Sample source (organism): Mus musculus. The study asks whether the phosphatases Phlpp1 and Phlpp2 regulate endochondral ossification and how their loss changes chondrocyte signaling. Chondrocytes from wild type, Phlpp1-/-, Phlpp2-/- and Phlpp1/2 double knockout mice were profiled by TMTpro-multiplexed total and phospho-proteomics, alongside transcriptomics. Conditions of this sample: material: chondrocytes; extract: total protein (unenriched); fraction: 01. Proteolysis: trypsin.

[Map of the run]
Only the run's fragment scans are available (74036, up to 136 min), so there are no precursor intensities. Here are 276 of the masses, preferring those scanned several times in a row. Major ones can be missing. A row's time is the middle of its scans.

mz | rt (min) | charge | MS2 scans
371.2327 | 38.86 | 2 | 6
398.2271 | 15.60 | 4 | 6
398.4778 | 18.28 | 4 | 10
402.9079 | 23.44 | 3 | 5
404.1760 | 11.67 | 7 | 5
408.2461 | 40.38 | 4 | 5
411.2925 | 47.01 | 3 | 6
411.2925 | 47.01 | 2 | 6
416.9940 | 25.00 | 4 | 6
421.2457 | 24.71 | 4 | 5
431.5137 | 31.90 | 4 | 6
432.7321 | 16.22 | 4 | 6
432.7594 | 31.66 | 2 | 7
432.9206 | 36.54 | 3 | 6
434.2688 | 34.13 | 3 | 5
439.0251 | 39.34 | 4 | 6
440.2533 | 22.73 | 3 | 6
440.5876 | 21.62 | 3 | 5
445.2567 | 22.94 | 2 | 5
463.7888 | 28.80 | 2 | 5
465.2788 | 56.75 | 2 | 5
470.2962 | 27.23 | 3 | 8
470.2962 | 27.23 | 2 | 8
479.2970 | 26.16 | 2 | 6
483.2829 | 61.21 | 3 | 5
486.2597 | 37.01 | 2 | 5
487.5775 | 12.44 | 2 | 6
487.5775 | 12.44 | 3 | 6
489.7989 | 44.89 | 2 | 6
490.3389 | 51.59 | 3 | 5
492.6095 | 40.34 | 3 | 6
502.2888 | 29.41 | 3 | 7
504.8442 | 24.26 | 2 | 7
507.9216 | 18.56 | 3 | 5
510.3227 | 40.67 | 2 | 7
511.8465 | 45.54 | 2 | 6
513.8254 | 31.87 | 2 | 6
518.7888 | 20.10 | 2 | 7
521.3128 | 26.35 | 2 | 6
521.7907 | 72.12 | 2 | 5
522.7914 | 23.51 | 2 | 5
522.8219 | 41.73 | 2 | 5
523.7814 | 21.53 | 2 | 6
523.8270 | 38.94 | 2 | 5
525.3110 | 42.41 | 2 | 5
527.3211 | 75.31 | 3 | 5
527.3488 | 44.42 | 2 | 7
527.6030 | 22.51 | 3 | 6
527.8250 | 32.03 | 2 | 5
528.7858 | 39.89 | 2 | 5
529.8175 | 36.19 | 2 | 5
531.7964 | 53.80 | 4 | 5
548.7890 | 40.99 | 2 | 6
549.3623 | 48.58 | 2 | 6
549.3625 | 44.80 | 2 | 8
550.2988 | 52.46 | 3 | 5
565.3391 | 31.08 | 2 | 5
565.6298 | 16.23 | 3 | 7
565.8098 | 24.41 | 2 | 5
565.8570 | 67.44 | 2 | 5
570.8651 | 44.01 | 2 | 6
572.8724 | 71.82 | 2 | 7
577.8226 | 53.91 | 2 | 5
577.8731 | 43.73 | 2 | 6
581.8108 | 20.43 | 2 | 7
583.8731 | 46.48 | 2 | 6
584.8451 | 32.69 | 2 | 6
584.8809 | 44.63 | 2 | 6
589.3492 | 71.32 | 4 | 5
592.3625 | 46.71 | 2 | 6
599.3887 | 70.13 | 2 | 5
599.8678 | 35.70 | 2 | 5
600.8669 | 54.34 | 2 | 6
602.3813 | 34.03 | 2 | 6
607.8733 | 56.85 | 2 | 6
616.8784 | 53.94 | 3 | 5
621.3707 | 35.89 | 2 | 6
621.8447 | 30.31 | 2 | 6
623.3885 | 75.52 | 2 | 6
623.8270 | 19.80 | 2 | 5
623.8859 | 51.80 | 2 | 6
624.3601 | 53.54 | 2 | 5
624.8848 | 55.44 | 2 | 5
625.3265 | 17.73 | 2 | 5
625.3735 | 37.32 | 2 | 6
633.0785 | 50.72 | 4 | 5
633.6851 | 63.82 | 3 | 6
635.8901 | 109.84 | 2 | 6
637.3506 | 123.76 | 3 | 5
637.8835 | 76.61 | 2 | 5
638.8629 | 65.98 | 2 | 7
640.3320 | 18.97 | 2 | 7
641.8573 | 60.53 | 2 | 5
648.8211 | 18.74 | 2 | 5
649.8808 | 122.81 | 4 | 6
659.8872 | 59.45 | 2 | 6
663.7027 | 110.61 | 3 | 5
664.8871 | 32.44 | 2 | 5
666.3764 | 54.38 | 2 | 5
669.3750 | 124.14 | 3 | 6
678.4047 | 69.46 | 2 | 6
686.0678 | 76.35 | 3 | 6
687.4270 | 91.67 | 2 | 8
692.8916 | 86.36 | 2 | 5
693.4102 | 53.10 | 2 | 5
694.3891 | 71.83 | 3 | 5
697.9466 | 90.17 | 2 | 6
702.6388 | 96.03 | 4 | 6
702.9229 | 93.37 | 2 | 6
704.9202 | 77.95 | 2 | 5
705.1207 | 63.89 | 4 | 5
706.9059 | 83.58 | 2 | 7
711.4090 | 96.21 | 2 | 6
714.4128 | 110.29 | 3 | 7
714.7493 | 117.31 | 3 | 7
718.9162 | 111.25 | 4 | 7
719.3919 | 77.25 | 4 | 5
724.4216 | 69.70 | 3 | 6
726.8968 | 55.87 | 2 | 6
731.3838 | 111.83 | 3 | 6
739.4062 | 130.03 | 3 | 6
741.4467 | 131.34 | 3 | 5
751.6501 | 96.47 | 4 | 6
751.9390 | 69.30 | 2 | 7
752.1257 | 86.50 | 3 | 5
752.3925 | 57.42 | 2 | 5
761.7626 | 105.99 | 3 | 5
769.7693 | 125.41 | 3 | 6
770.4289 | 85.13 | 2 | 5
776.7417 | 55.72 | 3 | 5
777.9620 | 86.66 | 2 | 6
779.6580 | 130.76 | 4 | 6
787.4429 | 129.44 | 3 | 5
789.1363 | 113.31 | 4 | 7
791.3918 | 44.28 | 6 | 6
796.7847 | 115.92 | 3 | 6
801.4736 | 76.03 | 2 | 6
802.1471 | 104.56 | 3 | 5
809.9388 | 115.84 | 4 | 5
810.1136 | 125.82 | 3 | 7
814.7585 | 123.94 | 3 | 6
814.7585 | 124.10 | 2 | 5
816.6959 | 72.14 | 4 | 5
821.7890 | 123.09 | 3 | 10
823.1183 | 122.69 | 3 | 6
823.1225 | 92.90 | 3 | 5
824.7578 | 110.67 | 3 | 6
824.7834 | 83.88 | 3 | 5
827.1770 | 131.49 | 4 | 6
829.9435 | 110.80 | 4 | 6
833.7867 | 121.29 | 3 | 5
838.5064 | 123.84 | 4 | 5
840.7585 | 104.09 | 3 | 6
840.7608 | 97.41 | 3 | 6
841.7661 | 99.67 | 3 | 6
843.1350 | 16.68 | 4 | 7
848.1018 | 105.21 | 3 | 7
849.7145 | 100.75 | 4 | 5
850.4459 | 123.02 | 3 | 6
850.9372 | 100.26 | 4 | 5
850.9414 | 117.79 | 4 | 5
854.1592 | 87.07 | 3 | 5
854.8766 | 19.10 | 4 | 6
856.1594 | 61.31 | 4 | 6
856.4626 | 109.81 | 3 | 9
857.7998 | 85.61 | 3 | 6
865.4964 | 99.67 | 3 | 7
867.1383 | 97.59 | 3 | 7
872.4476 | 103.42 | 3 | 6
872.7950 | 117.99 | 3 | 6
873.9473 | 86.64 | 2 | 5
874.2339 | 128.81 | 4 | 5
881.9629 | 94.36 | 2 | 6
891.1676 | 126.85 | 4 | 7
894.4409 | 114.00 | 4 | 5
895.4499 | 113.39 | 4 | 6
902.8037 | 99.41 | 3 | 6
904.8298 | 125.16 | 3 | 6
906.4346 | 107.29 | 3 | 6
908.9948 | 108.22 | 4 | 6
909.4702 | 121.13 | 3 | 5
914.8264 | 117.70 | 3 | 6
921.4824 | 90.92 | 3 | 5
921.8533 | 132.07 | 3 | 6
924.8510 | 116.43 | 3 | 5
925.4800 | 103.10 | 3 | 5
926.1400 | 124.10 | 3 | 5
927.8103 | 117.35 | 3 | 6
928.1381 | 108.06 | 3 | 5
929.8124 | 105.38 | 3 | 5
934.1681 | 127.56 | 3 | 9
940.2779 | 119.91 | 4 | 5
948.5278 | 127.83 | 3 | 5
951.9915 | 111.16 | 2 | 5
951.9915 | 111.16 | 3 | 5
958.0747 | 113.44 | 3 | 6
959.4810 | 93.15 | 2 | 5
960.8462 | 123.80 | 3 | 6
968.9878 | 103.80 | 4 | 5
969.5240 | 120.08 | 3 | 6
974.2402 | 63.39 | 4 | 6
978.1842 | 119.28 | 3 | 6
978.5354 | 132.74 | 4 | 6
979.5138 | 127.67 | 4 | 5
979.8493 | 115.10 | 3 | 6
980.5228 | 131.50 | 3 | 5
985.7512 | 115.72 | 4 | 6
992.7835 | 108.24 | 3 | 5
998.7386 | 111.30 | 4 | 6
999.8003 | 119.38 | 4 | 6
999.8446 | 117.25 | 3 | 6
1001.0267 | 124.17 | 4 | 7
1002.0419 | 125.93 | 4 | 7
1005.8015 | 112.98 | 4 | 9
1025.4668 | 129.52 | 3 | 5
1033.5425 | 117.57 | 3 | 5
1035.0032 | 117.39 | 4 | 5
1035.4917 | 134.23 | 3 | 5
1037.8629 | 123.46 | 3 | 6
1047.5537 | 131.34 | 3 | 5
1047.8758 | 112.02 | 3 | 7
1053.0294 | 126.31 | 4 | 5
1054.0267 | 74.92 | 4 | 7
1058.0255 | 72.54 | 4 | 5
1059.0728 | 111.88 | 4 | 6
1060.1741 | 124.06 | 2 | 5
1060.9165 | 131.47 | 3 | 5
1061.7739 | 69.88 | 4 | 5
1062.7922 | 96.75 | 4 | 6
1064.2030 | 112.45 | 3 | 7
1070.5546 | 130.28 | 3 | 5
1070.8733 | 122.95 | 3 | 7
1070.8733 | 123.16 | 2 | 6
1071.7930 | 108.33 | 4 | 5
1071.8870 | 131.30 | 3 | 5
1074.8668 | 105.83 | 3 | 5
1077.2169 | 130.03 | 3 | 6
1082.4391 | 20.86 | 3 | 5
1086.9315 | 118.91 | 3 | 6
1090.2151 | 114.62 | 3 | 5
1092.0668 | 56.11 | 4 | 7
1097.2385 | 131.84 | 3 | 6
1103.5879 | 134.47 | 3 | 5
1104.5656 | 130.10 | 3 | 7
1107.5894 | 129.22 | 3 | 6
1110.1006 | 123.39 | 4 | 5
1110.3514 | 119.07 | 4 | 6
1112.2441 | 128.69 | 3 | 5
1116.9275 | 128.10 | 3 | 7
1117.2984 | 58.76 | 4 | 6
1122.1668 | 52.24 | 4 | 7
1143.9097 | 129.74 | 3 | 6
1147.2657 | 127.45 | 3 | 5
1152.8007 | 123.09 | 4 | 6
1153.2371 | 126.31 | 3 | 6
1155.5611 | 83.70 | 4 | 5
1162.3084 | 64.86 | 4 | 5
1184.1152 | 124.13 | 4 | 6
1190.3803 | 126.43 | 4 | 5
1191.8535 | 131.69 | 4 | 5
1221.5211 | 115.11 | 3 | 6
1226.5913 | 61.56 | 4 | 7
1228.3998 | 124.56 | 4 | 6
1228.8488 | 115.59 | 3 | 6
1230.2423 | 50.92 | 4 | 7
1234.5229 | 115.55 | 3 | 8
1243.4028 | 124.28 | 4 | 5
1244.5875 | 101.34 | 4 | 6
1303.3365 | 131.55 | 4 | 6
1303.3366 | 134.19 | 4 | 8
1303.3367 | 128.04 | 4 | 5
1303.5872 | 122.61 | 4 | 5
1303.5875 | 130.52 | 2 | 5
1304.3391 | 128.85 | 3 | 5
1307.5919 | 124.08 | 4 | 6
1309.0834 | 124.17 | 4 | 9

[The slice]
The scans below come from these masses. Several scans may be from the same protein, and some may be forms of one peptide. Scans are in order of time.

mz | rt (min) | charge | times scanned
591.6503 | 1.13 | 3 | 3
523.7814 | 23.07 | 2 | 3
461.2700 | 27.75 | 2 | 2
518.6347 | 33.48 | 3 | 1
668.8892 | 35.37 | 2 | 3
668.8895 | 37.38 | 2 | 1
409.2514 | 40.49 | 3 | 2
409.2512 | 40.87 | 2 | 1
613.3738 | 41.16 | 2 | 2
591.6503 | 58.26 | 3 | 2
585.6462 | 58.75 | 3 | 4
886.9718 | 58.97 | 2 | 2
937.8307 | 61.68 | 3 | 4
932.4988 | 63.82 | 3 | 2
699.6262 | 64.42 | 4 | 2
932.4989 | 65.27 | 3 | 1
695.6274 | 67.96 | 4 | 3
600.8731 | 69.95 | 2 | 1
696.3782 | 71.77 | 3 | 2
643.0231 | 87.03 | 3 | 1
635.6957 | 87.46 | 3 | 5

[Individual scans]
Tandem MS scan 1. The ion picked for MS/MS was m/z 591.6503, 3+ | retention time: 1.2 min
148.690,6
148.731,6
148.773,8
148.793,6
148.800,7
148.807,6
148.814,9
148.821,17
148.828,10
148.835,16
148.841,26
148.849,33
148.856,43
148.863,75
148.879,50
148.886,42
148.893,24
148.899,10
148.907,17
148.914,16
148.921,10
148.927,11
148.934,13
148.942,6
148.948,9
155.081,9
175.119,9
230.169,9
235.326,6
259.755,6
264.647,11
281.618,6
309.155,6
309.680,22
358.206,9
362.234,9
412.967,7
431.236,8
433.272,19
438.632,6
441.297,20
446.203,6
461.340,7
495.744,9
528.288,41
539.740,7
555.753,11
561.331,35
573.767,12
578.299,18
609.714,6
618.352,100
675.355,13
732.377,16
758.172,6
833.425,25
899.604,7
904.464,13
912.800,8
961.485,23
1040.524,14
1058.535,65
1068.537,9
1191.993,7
Likeliest peptide: [+304.2071]-GAQGPPGATGFPGAAGR
Match confidence: 0.99
Competing matches: n/a
From: Collagen alpha-1(II) chain (Col2a1, P28481)
Fragment annotation: 175.119 y1; 431.236 y5; 528.288 y6; 264.647 y6^2; 675.355 y7; 732.377 y8; 833.425 y9; 904.464 y10; 961.485 y11; 1058.535 y12; 578.299 y13^2; 362.234 b1; 433.272 b2; 561.331 b3; 618.352 b4; 1040.524 y12-H2O; 309.155 int GPPG

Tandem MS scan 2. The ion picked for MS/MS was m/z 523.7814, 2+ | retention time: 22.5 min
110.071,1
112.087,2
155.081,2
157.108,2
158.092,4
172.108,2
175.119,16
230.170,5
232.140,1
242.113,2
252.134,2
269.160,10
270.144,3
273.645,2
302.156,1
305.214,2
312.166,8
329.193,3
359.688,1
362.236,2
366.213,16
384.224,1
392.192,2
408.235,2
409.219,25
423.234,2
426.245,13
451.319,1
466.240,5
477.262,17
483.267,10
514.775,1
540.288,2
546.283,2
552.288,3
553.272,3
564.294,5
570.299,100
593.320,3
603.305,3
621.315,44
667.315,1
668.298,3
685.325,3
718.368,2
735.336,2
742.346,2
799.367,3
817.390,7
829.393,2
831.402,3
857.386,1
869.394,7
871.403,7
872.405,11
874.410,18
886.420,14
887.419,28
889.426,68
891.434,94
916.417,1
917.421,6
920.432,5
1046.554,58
Likeliest peptide: [+304.2071]-GDSGPPGR
Match confidence: 0.99
Competing matches: n/a
From: Collagen alpha-1(II) chain (Col2a1, P28481)
Fragment annotation: 175.119 y1; 232.140 y2; 329.193 y3; 426.245 y4; 483.267 y5; 570.299 y6; 685.325 y7; 362.236 b1; 477.262 b2; 564.294 b3; 621.315 b4; 718.368 b5; 157.108 y1-H2O; 158.092 y1-NH3; 312.166 y3-NH3; 408.235 y4-H2O; 409.219 y4-NH3; 466.240 y5-NH3; 552.288 y6-H2O; 553.272 y6-NH3; 667.315 y7-H2O; 668.298 y7-NH3; 546.283 b3-H2O; 603.305 b4-H2O; 593.320 a4; 514.775 parent-H2O^2; 1046.554 parent; 155.081 int GP; 242.113 int SGP; 252.134 int GPP; 112.087 immonium R-NH3; 305.214 intact tag

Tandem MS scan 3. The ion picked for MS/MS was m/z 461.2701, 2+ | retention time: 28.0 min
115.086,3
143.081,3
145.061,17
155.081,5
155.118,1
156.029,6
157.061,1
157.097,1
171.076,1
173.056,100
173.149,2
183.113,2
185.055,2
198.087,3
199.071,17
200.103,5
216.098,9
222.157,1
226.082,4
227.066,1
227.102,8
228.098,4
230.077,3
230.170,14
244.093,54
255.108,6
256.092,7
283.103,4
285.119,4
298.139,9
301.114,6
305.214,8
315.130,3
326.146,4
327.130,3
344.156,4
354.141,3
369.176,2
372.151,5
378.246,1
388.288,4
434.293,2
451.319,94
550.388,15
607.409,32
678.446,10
Likeliest peptide: DGAAGVK[+304.2071]
Match confidence: 0.95
Competing matches: n/a
From: Collagen alpha-1(II) chain (Col2a1, P28481)
Fragment annotation: 451.319 y1; 550.388 y2; 607.409 y3; 678.446 y4; 173.056 b2; 244.093 b3; 315.130 b4; 372.151 b5; 434.293 y1-NH3; 226.082 b3-H2O; 354.141 b5-H2O; 145.061 a2; 216.098 a3; 344.156 a5; 115.086 int AA-CO; 143.081 int AA; 157.097 int GV; 200.103 int GAA; 305.214 intact tag

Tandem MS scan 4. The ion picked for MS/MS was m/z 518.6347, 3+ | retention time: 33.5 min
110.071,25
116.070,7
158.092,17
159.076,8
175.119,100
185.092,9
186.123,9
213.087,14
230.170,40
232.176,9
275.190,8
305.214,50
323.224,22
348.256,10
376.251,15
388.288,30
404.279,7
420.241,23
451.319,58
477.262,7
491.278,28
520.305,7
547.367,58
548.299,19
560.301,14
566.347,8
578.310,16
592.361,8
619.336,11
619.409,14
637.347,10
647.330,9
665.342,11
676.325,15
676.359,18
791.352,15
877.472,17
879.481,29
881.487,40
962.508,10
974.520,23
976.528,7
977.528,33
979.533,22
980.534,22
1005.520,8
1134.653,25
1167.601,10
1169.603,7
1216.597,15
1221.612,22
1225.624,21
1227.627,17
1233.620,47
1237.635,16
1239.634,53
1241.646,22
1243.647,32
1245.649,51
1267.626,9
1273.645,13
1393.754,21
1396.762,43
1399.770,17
Likeliest peptide: [+304.2071]-DGAAGVK[+304.2071]GDR
Match confidence: 0.99
Competing matches: n/a
From: Collagen alpha-1(II) chain (Col2a1, P28481)
Fragment annotation: 175.119 y1; 1134.653 y9; 420.241 b1; 477.262 b2; 548.299 b3; 619.336 b4; 676.359 b5; 158.092 y1-NH3; 520.305 a3; 305.214 intact tag

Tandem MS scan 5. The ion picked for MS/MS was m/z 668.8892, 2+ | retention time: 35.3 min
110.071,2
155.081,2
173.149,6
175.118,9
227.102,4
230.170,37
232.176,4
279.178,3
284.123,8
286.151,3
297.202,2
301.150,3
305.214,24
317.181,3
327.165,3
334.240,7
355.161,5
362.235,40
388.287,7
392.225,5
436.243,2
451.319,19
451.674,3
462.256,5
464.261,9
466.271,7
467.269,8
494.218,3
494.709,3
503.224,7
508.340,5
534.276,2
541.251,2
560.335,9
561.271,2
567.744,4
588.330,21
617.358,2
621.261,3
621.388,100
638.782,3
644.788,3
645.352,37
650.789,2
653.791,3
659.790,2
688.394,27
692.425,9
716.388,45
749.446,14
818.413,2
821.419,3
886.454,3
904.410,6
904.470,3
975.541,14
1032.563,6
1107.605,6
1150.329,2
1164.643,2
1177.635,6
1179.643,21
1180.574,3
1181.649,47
Likeliest peptide: [+304.2071]-GPEGAP[+15.9949]GK[+304.2071]
Match confidence: 0.90
Competing matches: n/a
From: Collagen alpha-1(II) chain (Col2a1, P28481)
Fragment annotation: 451.319 y1; 508.340 y2; 621.388 y3; 692.425 y4; 749.446 y5; 975.541 y7; 362.235 b1; 588.330 b3; 645.352 b4; 716.388 b5; 886.454 b7; 334.240 a1; 560.335 a3; 617.358 a4; 688.394 a5; 227.102 int PE; 284.123 int PEG; 355.161 int PEGA; 305.214 intact tag

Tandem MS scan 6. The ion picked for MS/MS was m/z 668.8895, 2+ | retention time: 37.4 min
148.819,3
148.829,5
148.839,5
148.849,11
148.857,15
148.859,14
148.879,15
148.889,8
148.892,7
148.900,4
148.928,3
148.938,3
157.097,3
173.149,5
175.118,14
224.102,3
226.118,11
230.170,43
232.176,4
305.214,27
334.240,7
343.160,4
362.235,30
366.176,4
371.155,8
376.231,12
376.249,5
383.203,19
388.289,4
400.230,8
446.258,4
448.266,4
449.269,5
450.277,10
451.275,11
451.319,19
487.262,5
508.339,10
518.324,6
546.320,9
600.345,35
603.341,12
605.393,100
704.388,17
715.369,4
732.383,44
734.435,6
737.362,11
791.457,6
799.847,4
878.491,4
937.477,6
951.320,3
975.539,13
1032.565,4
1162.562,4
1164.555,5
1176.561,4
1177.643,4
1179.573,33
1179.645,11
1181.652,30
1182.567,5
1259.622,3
Likeliest peptide: [+304.2071]-GPSGEPGK[+304.2071]
Match confidence: 0.99
Competing matches: n/a
From: Collagen alpha-1(II) chain (Col2a1, P28481) (or a close relative)
Fragment annotation: 451.319 y1; 508.339 y2; 605.393 y3; 734.435 y4; 791.457 y5; 878.491 y6; 975.539 y7; 362.235 b1; 546.320 b3; 603.341 b4; 732.383 b5; 334.240 a1; 518.324 a3; 704.388 a5; 371.155 int PSGE; 305.214 intact tag

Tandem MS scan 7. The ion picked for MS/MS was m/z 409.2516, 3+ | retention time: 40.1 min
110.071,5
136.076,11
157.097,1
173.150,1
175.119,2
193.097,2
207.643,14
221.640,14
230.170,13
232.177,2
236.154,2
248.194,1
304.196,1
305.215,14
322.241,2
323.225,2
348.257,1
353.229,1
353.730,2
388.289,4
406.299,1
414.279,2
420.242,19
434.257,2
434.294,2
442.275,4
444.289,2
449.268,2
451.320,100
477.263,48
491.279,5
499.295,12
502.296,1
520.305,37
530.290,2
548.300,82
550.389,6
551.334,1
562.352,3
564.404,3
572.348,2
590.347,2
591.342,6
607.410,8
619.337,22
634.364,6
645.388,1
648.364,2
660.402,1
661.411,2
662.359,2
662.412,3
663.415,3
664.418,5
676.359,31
Relative to scan 3, this peptide measures about 304.21 Da heavier. The peaks in common include that scan's y1, y2 and y3. Shifted by that mass: that scan's b2 to 477.263, b3 to 548.300, b4 to 619.337, b5 to 676.359.
Likeliest peptide: [+304.2071]-DGAAGVK[+304.2071]
Match confidence: 0.99
Competing matches: n/a
From: Collagen alpha-1(II) chain (Col2a1, P28481)
Fragment annotation: 451.320 y1; 550.389 y2; 607.410 y3; 420.242 b1; 477.263 b2; 548.300 b3; 619.337 b4; 676.359 b5; 434.294 y1-NH3; 530.290 b3-H2O; 449.268 a2; 520.305 a3; 591.342 a4; 648.364 a5; 157.097 int GV; 305.215 intact tag

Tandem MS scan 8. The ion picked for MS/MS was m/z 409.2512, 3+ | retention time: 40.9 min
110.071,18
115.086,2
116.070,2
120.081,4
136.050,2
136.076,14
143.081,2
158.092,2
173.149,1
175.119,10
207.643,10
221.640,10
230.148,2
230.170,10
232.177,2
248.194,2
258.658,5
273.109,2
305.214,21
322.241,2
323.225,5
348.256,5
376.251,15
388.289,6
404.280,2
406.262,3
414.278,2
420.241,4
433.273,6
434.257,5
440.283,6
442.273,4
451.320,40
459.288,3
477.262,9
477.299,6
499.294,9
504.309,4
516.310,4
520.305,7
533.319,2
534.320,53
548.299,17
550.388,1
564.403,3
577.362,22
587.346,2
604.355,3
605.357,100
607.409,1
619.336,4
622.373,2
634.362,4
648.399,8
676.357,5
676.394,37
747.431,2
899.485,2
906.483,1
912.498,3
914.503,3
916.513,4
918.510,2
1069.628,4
The same precursor as scan 7. The peaks in common include that scan's b1, b2, b3, b4, b5, y1, y2 and y3.
Likeliest peptide: [+304.2071]-DGAAGVK[+304.2071]
Match confidence: 0.99
Competing matches: n/a
From: Collagen alpha-1(II) chain (Col2a1, P28481)
Fragment annotation: 451.320 y1; 550.388 y2; 607.409 y3; 420.241 b1; 477.262 b2; 548.299 b3; 619.336 b4; 676.357 b5; 520.305 a3; 305.214 intact tag

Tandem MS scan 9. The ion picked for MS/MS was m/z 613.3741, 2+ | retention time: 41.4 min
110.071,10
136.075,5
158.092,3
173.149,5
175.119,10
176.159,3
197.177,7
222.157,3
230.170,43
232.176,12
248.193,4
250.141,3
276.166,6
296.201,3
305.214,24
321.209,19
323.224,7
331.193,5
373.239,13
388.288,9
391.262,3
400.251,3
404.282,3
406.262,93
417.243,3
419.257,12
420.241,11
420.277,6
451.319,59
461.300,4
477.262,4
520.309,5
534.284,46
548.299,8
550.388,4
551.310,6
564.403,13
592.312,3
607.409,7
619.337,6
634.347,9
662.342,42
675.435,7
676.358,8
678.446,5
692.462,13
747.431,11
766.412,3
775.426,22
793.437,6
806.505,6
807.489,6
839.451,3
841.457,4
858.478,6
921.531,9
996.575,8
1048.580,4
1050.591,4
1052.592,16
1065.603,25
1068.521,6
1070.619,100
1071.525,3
Same neutral mass as scan 7, at another charge. Recurring here: scan 7's b1, b2, b3, b4, b5, y1, y2 and y3.
Likeliest peptide: [+304.2071]-DGAAGVK[+304.2071]
Match confidence: 0.99
Competing matches: n/a
From: Collagen alpha-1(II) chain (Col2a1, P28481)
Fragment annotation: 451.319 y1; 550.388 y2; 607.409 y3; 678.446 y4; 806.505 y6; 420.241 b1; 477.262 b2; 548.299 b3; 619.337 b4; 676.358 b5; 775.426 b6; 520.309 a3; 747.431 a6; 305.214 intact tag

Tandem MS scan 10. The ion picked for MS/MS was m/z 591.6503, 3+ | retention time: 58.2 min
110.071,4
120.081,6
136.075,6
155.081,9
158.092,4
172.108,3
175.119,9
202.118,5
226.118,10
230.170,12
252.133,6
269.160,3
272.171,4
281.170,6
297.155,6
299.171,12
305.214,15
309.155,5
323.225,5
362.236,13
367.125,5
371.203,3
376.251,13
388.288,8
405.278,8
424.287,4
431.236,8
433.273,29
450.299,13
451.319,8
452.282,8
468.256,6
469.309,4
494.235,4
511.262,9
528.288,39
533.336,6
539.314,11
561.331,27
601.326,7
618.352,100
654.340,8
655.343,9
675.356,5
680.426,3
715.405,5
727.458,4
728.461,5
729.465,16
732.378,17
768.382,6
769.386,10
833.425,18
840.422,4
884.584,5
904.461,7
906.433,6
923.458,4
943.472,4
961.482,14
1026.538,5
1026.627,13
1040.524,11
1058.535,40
Same precursor as scan 1, but 57 min later. The peaks in common include that scan's y5, y6, y7, y8, y9, y10, y11 and y12.
Likeliest peptide: [+304.2071]-GAQGPPGATGFPGAAGR
Match confidence: 0.99
Competing matches: n/a
From: Collagen alpha-1(II) chain (Col2a1, P28481)
Fragment annotation: 175.119 y1; 431.236 y5; 528.288 y6; 675.356 y7; 732.378 y8; 833.425 y9; 904.461 y10; 961.482 y11; 1058.535 y12; 362.236 b1; 433.273 b2; 561.331 b3; 618.352 b4; 715.405 b5; 158.092 y1-NH3; 511.262 y6-NH3; 943.472 y11-H2O; 1040.524 y12-H2O; 601.326 b4-NH3; 405.278 a2; 533.336 a3; 155.081 int GP; 226.118 int PGA; 252.133 int GPP; 297.155 int PGAA; 309.155 int GPPG; 120.081 immonium F; 305.214 intact tag

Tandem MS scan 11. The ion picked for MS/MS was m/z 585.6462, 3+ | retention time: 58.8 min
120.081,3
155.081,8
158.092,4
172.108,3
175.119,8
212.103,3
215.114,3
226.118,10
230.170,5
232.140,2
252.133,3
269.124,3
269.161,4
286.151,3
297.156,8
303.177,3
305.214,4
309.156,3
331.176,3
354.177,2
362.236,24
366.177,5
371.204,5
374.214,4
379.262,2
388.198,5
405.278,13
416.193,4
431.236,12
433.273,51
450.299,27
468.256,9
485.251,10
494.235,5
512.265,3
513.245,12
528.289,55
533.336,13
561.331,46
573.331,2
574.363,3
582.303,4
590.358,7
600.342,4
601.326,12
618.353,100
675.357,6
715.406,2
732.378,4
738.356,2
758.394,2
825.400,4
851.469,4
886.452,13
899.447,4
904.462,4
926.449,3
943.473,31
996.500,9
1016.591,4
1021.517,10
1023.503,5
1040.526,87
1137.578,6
Compared with scan 1, this peptide measures about 18.01 Da lighter. Recurring here: that scan's b2, b3, b4, y1, y5, y6, y7 and y8. Moved by the same mass: scan 1's y10 to 886.452, y11 to 943.473, y12 to 1040.526.
Likeliest peptide: [+304.2071]-GAQGPPGAT[-18.0106]GFPGAAGR
Match confidence: 0.70
Competing matches: n/a
From: Collagen alpha-1(II) chain (Col2a1, P28481), if the peptide is right
Fragment annotation: 175.119 y1; 232.140 y2; 303.177 y3; 374.214 y4; 431.236 y5; 528.289 y6; 675.357 y7; 732.378 y8; 886.452 y10; 943.473 y11; 1040.526 y12; 1137.578 y13; 362.236 b1; 433.273 b2; 561.331 b3; 618.353 b4; 715.406 b5; 158.092 y1-NH3; 215.114 y2-NH3; 286.151 y3-NH3; 926.449 y11-NH3; 1023.503 y12-NH3; 600.342 b4-H2O; 601.326 b4-NH3; 851.469 b7-H2O; 405.278 a2; 533.336 a3; 590.358 a4; 155.081 int GP; 212.103 int GAT[-18.0106]; 226.118 int PGA; 252.133 int GPP; 269.124 int GAT[-18.0106]G; 297.156 int PGAA; 309.156 int GPPG; 354.177 int AQGP; 366.177 int PGAT[-18.0106]G; 513.245 int PGAT[-18.0106]GF; 120.081 immonium F; 305.214 intact tag

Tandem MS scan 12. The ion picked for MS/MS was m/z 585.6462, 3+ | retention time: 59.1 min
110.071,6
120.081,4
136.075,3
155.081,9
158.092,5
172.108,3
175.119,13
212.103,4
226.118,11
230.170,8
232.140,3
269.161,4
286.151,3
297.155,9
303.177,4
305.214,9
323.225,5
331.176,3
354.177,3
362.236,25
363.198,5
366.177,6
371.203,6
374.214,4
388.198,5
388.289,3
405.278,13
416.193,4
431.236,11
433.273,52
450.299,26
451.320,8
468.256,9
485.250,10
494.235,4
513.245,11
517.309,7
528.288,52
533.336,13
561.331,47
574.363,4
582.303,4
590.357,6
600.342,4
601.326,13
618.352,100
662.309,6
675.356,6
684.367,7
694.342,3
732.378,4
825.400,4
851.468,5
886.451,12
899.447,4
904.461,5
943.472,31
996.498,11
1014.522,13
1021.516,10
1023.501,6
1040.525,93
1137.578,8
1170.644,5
Relative to scan 1, the neutral mass is about 18.01 Da lighter. Shared peaks include scan 1's b2, b3, b4, y1, y5, y6, y7 and y8. Moved by the same mass: that scan's y10 to 886.451, y11 to 943.472, y12 to 1040.525.
Likeliest peptide: [+304.2071]-GAQGPPGAT[-18.0106]GFPGAAGR
Match confidence: 0.70
Competing matches: n/a
From: Collagen alpha-1(II) chain (Col2a1, P28481), if the peptide is right
Fragment annotation: 175.119 y1; 232.140 y2; 303.177 y3; 374.214 y4; 431.236 y5; 528.288 y6; 675.356 y7; 732.378 y8; 886.451 y10; 943.472 y11; 1040.525 y12; 1137.578 y13; 362.236 b1; 433.273 b2; 561.331 b3; 618.352 b4; 158.092 y1-NH3; 286.151 y3-NH3; 1023.501 y12-NH3; 600.342 b4-H2O; 601.326 b4-NH3; 851.468 b7-H2O; 405.278 a2; 533.336 a3; 590.357 a4; 155.081 int GP; 212.103 int GAT[-18.0106]; 226.118 int PGA; 297.155 int PGAA; 354.177 int AQGP; 366.177 int PGAT[-18.0106]G; 513.245 int PGAT[-18.0106]GF; 120.081 immonium F; 305.214 intact tag

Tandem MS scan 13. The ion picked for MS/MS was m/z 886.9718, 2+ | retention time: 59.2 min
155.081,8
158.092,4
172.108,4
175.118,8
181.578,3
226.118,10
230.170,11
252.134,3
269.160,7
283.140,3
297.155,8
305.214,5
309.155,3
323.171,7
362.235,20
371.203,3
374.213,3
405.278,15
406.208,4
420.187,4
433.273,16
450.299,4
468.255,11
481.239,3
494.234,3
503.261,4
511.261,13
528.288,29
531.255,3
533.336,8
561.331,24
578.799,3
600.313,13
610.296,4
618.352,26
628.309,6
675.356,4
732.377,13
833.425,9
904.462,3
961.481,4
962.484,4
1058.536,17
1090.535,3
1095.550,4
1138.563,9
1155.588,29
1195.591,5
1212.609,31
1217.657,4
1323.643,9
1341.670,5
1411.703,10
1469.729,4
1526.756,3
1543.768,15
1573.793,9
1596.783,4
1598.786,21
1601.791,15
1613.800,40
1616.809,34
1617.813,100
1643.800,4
The same neutral mass as scan 1, at another charge, but 58 min later. Recurring here: scan 1's y1, y6, y7, y8, y9, y10, y11 and y12.
Likeliest peptide: [+304.2071]-GAQGPPGATGFPGAAGR
Match confidence: 0.99
Competing matches: n/a
From: Collagen alpha-1(II) chain (Col2a1, P28481)
Fragment annotation: 175.118 y1; 374.213 y4; 528.288 y6; 675.356 y7; 732.377 y8; 833.425 y9; 904.462 y10; 961.481 y11; 1058.536 y12; 1155.588 y13; 1212.609 y14; 1411.703 y16; 362.235 b1; 433.273 b2; 561.331 b3; 618.352 b4; 158.092 y1-NH3; 511.261 y6-NH3; 1138.563 y13-NH3; 1195.591 y14-NH3; 1323.643 y15-NH3; 405.278 a2; 533.336 a3; 155.081 int GP; 226.118 int PGA; 252.134 int GPP; 283.140 int QGP; 297.155 int PGAA; 309.155 int GPPG; 323.171 int PPGA; 481.239 int PPGATG; 531.255 int PGATGF; 305.214 intact tag; 962.484 y11 isotope

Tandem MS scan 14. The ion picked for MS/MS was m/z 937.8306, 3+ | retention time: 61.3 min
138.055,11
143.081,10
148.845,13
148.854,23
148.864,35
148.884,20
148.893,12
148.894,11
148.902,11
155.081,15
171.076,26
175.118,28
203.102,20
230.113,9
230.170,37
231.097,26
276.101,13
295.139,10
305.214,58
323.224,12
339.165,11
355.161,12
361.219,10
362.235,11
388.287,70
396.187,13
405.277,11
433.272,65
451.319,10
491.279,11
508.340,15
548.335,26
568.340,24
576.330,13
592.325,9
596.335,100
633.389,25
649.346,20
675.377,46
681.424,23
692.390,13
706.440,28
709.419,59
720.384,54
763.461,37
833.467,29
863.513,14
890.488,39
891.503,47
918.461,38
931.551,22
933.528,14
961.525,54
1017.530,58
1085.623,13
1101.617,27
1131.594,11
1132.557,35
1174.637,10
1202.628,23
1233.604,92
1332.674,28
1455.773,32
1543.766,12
Likeliest peptide: [+304.2071]-GETGALGAP[+15.9949]GAPGPP[+15.9949]GSP[+15.9949]GPAGPTGK[+304.2071]
Match confidence: 0.40
Competing matches: [+304.2071]-GETGALGAP[+15.9949]GAP[+15.9949]GPP[+15.9949]GSPGPAGPTGK[+304.2071] (prob. 0.15); [+304.2071]-GETGALGAP[+15.9949]GAP[+15.9949]GPPGSP[+15.9949]GPAGPTGK[+304.2071] (prob. 0.15)
From: Collagen alpha-1(II) chain (Col2a1, P28481), if the peptide is right
Fragment annotation (first sequence): 451.319 y1; 508.340 y2; 706.440 y4; 763.461 y5; 931.551 y7; 1101.617 y9; 1455.773 y13; 362.235 b1; 491.279 b2; 592.325 b3; 649.346 b4; 720.384 b5; 833.467 b6; 890.488 b7; 961.525 b8; 1131.594 b10; 1202.628 b11; 692.390 a5; 933.528 a8; 1174.637 a11; 230.113 int TGA; 339.165 int P[+15.9949]GAP; 355.161 int PP[+15.9949]GS; 396.187 int P[+15.9949]GAPG; 305.214 intact tag

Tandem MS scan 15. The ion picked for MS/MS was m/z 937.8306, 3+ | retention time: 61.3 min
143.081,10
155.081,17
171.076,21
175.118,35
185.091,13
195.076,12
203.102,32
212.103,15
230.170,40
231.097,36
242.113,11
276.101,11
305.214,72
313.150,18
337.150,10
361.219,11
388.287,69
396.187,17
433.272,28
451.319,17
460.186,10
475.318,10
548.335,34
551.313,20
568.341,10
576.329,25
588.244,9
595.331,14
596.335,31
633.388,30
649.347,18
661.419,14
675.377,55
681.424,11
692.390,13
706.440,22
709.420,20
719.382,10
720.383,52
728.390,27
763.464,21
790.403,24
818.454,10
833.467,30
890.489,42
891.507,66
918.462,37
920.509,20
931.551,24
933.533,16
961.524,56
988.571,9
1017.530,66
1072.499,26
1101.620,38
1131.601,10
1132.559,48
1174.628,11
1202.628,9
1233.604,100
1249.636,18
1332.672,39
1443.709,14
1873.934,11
Likeliest peptide: [+304.2071]-GETGALGAP[+15.9949]GAPGPP[+15.9949]GSP[+15.9949]GPAGPTGK[+304.2071]
Match confidence: 0.65
Competing matches: [+304.2071]-GETGALGAP[+15.9949]GAP[+15.9949]GPPGSP[+15.9949]GPAGPTGK[+304.2071] (prob. 0.05)
From: Collagen alpha-1(II) chain (Col2a1, P28481), if the peptide is right
Fragment annotation (first sequence): 451.319 y1; 706.440 y4; 763.464 y5; 931.551 y7; 988.571 y8; 1101.620 y9; 551.313 y9^2; 728.390 y13^2; 649.347 b4; 720.383 b5; 833.467 b6; 890.489 b7; 961.524 b8; 1131.601 b10; 1202.628 b11; 719.382 y13-H2O^2; 692.390 a5; 933.533 a8; 1174.628 a11; 242.113 int GAP[+15.9949]; 313.150 int AP[+15.9949]GA; 396.187 int P[+15.9949]GAPG; 305.214 intact tag

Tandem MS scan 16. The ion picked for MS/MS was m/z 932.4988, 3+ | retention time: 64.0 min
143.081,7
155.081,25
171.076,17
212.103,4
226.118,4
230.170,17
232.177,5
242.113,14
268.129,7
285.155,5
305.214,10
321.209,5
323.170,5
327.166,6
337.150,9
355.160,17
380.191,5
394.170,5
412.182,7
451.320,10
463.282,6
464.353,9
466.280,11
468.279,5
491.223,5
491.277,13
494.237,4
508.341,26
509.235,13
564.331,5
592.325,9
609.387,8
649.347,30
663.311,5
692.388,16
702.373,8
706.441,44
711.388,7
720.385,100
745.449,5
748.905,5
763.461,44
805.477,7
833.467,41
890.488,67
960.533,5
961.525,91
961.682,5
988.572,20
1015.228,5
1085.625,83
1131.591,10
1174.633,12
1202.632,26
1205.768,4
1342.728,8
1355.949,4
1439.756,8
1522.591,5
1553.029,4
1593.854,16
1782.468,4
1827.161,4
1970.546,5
Likeliest peptide: [+304.2071]-GETGALGAP[+15.9949]GAPGPP[+15.9949]GSPGPAGPTGK[+304.2071]
Match confidence: 0.70
Competing matches: n/a
From: Collagen alpha-1(II) chain (Col2a1, P28481), if the peptide is right
Fragment annotation: 451.320 y1; 508.341 y2; 609.387 y3; 706.441 y4; 763.461 y5; 466.280 y7^2; 988.572 y8; 1085.625 y9; 1342.728 y12; 748.905 y14^2; 1593.854 y15; 491.277 b2; 592.325 b3; 649.347 b4; 720.385 b5; 833.467 b6; 890.488 b7; 961.525 b8; 1131.591 b10; 1202.632 b11; 745.449 y5-H2O; 711.388 y13-H2O^2; 702.373 b5-H2O; 463.282 a2; 564.331 a3; 692.388 a5; 805.477 a6; 1174.633 a11; 143.081 int P[+15.9949]G-CO; 155.081 int PG; 171.076 int P[+15.9949]G; 226.118 int GAP; 242.113 int GAP[+15.9949]; 268.129 int GPP[+15.9949]; 323.170 int APGP; 327.166 int AGPT; 355.160 int PP[+15.9949]GS; 380.191 int PGPAG; 412.182 int P[+15.9949]GSPG; 509.235 int PGPP[+15.9949]GS; 305.214 intact tag

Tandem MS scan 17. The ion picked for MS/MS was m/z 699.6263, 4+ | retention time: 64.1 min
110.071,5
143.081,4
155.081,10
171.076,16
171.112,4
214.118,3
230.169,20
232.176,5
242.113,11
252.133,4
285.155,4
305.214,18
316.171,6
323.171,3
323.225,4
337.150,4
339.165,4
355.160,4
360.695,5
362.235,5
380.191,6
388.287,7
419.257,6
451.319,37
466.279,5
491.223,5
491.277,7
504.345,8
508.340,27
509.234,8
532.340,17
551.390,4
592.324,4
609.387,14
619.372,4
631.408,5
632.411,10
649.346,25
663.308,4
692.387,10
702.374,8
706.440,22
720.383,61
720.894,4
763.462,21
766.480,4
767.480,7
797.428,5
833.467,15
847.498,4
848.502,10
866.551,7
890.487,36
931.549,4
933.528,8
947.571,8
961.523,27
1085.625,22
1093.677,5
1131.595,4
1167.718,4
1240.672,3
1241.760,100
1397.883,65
Likeliest peptide: [+304.2071]-GETGALGAP[+15.9949]GAP[+15.9949]GPPGSPGPAGPTGK[+304.2071]
Match confidence: 0.35
Competing matches: [+304.2071]-GETGALGAP[+15.9949]GAPGPP[+15.9949]GSPGPAGPTGK[+304.2071] (prob. 0.35)
From: Collagen alpha-1(II) chain (Col2a1, P28481), if the peptide is right
Fragment annotation (first sequence): 451.319 y1; 508.340 y2; 609.387 y3; 706.440 y4; 763.462 y5; 931.549 y7; 466.279 y7^2; 1085.625 y9; 797.428 y15^2; 362.235 b1; 491.277 b2; 592.324 b3; 649.346 b4; 720.383 b5; 833.467 b6; 890.487 b7; 961.523 b8; 1131.595 b10; 702.374 b5-H2O; 692.387 a5; 933.528 a8; 143.081 int P[+15.9949]G-CO; 155.081 int GP; 171.076 int P[+15.9949]G; 171.112 int LG; 242.113 int GAP[+15.9949]; 252.133 int GPP; 323.171 int PGPA; 339.165 int AP[+15.9949]GP; 355.160 int P[+15.9949]GAP[+15.9949]; 380.191 int PGPAG; 509.234 int P[+15.9949]GAP[+15.9949]GP; 305.214 intact tag

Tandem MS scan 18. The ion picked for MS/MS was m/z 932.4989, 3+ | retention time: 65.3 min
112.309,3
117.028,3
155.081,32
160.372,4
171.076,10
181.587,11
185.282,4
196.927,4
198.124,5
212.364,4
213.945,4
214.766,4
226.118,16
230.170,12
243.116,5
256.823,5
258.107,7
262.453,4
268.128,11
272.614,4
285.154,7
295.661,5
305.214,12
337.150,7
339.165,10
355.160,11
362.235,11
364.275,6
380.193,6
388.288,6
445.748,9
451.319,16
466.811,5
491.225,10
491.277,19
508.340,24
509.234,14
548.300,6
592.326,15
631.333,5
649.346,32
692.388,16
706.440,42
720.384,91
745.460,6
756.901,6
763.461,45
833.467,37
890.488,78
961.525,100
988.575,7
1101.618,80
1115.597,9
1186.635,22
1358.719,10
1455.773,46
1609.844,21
Likeliest peptide: [+304.2071]-GETGALGAPGAPGPP[+15.9949]GSP[+15.9949]GPAGPTGK[+304.2071]
Match confidence: 0.70
Competing matches: n/a
From: Collagen alpha-1(II) chain (Col2a1, P28481), if the peptide is right
Fragment annotation: 451.319 y1; 508.340 y2; 706.440 y4; 763.461 y5; 988.575 y8; 1101.618 y9; 1358.719 y12; 1455.773 y13; 756.901 y14^2; 1609.844 y15; 362.235 b1; 491.277 b2; 592.326 b3; 649.346 b4; 720.384 b5; 833.467 b6; 890.488 b7; 961.525 b8; 1115.597 b10; 1186.635 b11; 631.333 b4-H2O; 692.388 a5; 155.081 int PG; 171.076 int P[+15.9949]G; 226.118 int GAP; 258.107 int P[+15.9949]GS; 268.128 int GPP[+15.9949]; 339.165 int P[+15.9949]GPA; 355.160 int PP[+15.9949]GS; 380.193 int PGAPG; 509.234 int PGPP[+15.9949]GS; 305.214 intact tag

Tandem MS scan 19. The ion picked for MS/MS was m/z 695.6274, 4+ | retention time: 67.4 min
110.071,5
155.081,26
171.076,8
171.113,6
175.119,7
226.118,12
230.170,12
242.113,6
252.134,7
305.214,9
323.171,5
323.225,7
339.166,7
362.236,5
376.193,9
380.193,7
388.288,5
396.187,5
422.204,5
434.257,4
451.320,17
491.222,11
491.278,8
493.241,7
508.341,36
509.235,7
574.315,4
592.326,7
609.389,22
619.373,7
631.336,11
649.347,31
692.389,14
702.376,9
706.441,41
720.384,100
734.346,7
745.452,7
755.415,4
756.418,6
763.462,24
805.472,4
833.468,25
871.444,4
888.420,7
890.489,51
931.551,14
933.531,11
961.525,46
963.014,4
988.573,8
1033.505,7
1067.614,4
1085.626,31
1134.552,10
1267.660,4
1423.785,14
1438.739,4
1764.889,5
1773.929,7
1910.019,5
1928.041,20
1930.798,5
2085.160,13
Likeliest peptide: [+304.2071]-GETGALGAP[+15.9949]GAPGPPGSPGPAGPTGK[+304.2071]
Match confidence: 0.35
Competing matches: [+304.2071]-GETGALGAPGAP[+15.9949]GPPGSPGPAGPTGK[+304.2071] (prob. 0.25); [+304.2071]-GETGALGAPGAPGPP[+15.9949]GSPGPAGPTGK[+304.2071] (prob. 0.10)
From: Collagen alpha-1(II) chain (Col2a1, P28481), if the peptide is right
Fragment annotation (first sequence): 451.320 y1; 508.341 y2; 609.389 y3; 706.441 y4; 763.462 y5; 931.551 y7; 988.573 y8; 1085.626 y9; 1423.785 y13; 362.236 b1; 491.278 b2; 592.326 b3; 649.347 b4; 720.384 b5; 833.468 b6; 890.489 b7; 961.525 b8; 745.452 y5-H2O; 1067.614 y9-H2O; 574.315 b3-H2O; 631.336 b4-H2O; 702.376 b5-H2O; 692.389 a5; 805.472 a6; 933.531 a8; 155.081 int PG; 171.076 int P[+15.9949]G; 171.113 int LG; 226.118 int GAP; 242.113 int GAP[+15.9949]; 252.134 int PGP; 323.171 int APGP; 339.166 int P[+15.9949]GAP; 380.193 int PGPAG; 396.187 int P[+15.9949]GAPG; 493.241 int P[+15.9949]GAPGP; 305.214 intact tag

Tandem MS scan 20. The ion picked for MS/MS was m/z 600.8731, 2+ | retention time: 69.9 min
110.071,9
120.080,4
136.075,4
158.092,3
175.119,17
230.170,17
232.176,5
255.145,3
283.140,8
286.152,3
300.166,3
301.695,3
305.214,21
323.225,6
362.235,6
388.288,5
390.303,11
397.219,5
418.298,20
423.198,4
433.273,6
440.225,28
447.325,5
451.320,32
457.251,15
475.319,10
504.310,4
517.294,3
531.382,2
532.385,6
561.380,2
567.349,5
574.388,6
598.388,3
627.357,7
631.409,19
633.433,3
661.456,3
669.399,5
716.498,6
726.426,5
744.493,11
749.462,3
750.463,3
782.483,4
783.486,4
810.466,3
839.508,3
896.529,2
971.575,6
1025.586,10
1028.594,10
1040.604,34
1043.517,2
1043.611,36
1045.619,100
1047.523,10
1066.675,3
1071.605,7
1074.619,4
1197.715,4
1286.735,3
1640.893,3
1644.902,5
Likeliest peptide: [+304.2071]-GIVGLPGQR
Match confidence: 0.99
Competing matches: n/a
From: Collagen alpha-1(II) chain (Col2a1, P28481)
Fragment annotation: 175.119 y1; 457.251 y4; 627.357 y6; 726.426 y7; 839.508 y8; 362.235 b1; 475.319 b2; 574.388 b3; 631.409 b4; 744.493 b5; 158.092 y1-NH3; 286.152 y2-NH3; 440.225 y4-NH3; 447.325 a2; 716.498 a5; 283.140 int PGQ; 305.214 intact tag

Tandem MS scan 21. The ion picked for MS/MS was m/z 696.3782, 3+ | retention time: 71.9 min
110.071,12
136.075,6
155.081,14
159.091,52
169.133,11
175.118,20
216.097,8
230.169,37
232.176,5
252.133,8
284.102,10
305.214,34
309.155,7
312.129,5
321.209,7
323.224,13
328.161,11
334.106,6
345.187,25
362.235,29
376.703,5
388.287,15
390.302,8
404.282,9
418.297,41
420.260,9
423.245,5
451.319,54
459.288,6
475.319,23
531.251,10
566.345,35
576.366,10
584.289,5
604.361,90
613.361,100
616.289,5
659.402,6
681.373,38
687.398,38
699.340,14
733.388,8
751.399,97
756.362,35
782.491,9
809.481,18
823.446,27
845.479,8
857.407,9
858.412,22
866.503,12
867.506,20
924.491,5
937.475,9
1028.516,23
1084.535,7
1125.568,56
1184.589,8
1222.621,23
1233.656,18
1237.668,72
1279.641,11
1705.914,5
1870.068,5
Likeliest peptide: [+304.2071]-GPPGPVGPPGLTGPAGEP[+15.9949]GR
Match confidence: 0.75
Competing matches: n/a
From: Collagen alpha-1(II) chain (Col2a1, P28481), if the peptide is right
Fragment annotation: 175.118 y1; 345.187 y3; 531.251 y5; 699.340 y7; 756.362 y8; 857.407 y9; 362.235 b1; 459.288 b2; 613.361 b4; 809.481 b6; 866.503 b7; 328.161 y3-NH3; 252.133 int PPG; 309.155 int GPPG; 305.214 intact tag

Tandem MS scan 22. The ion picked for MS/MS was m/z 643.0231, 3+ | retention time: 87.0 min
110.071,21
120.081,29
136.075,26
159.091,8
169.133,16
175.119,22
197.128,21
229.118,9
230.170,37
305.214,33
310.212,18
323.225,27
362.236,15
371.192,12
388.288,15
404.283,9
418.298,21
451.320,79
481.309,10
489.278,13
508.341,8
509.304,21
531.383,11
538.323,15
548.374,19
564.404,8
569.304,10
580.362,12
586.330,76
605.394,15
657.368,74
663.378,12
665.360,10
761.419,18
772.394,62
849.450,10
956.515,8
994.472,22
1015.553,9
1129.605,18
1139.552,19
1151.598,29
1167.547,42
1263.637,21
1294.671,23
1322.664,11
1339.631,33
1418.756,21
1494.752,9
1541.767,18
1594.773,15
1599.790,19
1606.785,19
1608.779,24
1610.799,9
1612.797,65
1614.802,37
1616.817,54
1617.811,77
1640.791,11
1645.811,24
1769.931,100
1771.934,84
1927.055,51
Likeliest peptide: [+304.2071]-GFPGLPGPSGEPGK[+304.2071] plus a sodium ion in place of a proton (+21.982 Da), site not determined
Match confidence: 0.40
Competing matches: n/a
From: Collagen alpha-1(II) chain (Col2a1, P28481) (or a close relative), if the peptide is right
Fragment annotation: 451.320 y1; 508.341 y2; 605.394 y3; 1151.598 y9; 1418.756 y12; 362.236 b1; 509.304 b2; 663.378 b4; 1322.664 b11; 481.309 a2; 1294.671 a11; 1927.055 parent; 120.081 immonium F; 305.214 intact tag

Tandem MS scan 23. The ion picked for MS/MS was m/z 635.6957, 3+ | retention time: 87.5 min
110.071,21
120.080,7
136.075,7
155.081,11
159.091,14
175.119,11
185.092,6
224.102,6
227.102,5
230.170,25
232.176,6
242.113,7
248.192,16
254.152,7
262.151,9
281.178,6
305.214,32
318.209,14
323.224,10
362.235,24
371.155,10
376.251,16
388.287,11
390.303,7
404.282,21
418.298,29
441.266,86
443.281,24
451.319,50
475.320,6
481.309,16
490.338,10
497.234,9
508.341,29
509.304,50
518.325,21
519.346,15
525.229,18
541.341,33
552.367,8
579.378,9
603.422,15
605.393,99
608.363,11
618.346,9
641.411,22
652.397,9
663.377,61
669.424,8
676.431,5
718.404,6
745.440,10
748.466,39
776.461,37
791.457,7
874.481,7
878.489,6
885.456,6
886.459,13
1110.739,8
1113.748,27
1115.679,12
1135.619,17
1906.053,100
Against scan 6, the neutral mass is about 568.30 Da heavier. Recurring here: that scan's b1, y1, y2, y3, y5 and y6.
Likeliest peptide: [+304.2071]-GFPGLPGPSGEPGK[+304.2071]
Match confidence: 0.99
Competing matches: n/a
From: Collagen alpha-1(II) chain (Col2a1, P28481) (or a close relative)
Fragment annotation: 451.319 y1; 508.341 y2; 605.393 y3; 791.457 y5; 878.489 y6; 362.235 b1; 509.304 b2; 663.377 b4; 776.461 b5; 481.309 a2; 748.466 a5; 224.102 int GPS-H2O; 242.113 int GPS; 371.155 int PSGE; 525.229 int PGPSGE; 120.080 immonium F; 305.214 intact tag

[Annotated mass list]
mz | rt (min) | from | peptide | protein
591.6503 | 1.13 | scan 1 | [+304.2071]-GAQGPPGATGFPGAAGR | Col2a1
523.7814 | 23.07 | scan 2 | [+304.2071]-GDSGPPGR | Col2a1
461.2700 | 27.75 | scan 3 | DGAAGVK[+304.2071] | Col2a1
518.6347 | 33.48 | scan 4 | [+304.2071]-DGAAGVK[+304.2071]GDR | Col2a1
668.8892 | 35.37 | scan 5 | [+304.2071]-GPEGAP[+15.9949]GK[+304.2071] | Col2a1
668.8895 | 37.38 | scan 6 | [+304.2071]-GPSGEPGK[+304.2071] | Col2a1 (or a close relative)
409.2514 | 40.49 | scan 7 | [+304.2071]-DGAAGVK[+304.2071] | Col2a1
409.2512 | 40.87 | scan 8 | [+304.2071]-DGAAGVK[+304.2071] | Col2a1
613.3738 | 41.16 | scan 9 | [+304.2071]-DGAAGVK[+304.2071] | Col2a1
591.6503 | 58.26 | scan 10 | [+304.2071]-GAQGPPGATGFPGAAGR | Col2a1
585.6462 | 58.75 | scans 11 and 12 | [+304.2071]-GAQGPPGAT[-18.0106]GFPGAAGR (uncertain) | Col2a1, if the peptide is right
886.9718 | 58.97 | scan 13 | [+304.2071]-GAQGPPGATGFPGAAGR | Col2a1
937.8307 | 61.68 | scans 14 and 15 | [+304.2071]-GETGALGAP[+15.9949]GAPGPP[+15.9949]GSP[+15.9949]GPAGPTGK[+304.2071] (uncertain) | Col2a1, if the peptide is right
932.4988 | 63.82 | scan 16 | [+304.2071]-GETGALGAP[+15.9949]GAPGPP[+15.9949]GSPGPAGPTGK[+304.2071] (uncertain) | Col2a1, if the peptide is right
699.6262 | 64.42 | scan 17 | [+304.2071]-GETGALGAP[+15.9949]GAP[+15.9949]GPPGSPGPAGPTGK[+304.2071] (only a guess) | Col2a1, if the peptide is right
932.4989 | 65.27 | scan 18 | [+304.2071]-GETGALGAPGAPGPP[+15.9949]GSP[+15.9949]GPAGPTGK[+304.2071] (uncertain) | Col2a1, if the peptide is right
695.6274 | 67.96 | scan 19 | [+304.2071]-GETGALGAP[+15.9949]GAPGPPGSPGPAGPTGK[+304.2071] (only a guess) | Col2a1, if the peptide is right
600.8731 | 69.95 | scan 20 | [+304.2071]-GIVGLPGQR | Col2a1
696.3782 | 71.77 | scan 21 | [+304.2071]-GPPGPVGPPGLTGPAGEP[+15.9949]GR (uncertain) | Col2a1, if the peptide is right
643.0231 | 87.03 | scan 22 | [+304.2071]-GFPGLPGPSGEPGK[+304.2071] with a sodium ion in place of a proton (+21.982 Da); the site is not settled (only a guess) | Col2a1 (or a close relative), if the peptide is right
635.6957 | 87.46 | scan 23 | [+304.2071]-GFPGLPGPSGEPGK[+304.2071] | Col2a1 (or a close relative)

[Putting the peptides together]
- Scans 1, 2, 3, 4, 5, 6, 7, 8, 9, 10, 13, 20 and 23: 8 peptides of Collagen alpha-1(II) chain (Col2a1, P28481). These scans cover residues 774-781, 888-904, 933-940, 981-989, 993-1006 and 1049-1058 of its 1487 residues. 2 of the peptides could also come from a close relative. Scans 11, 12, 14, 15, 16, 17, 18, 19, 21 and 22 may belong here too.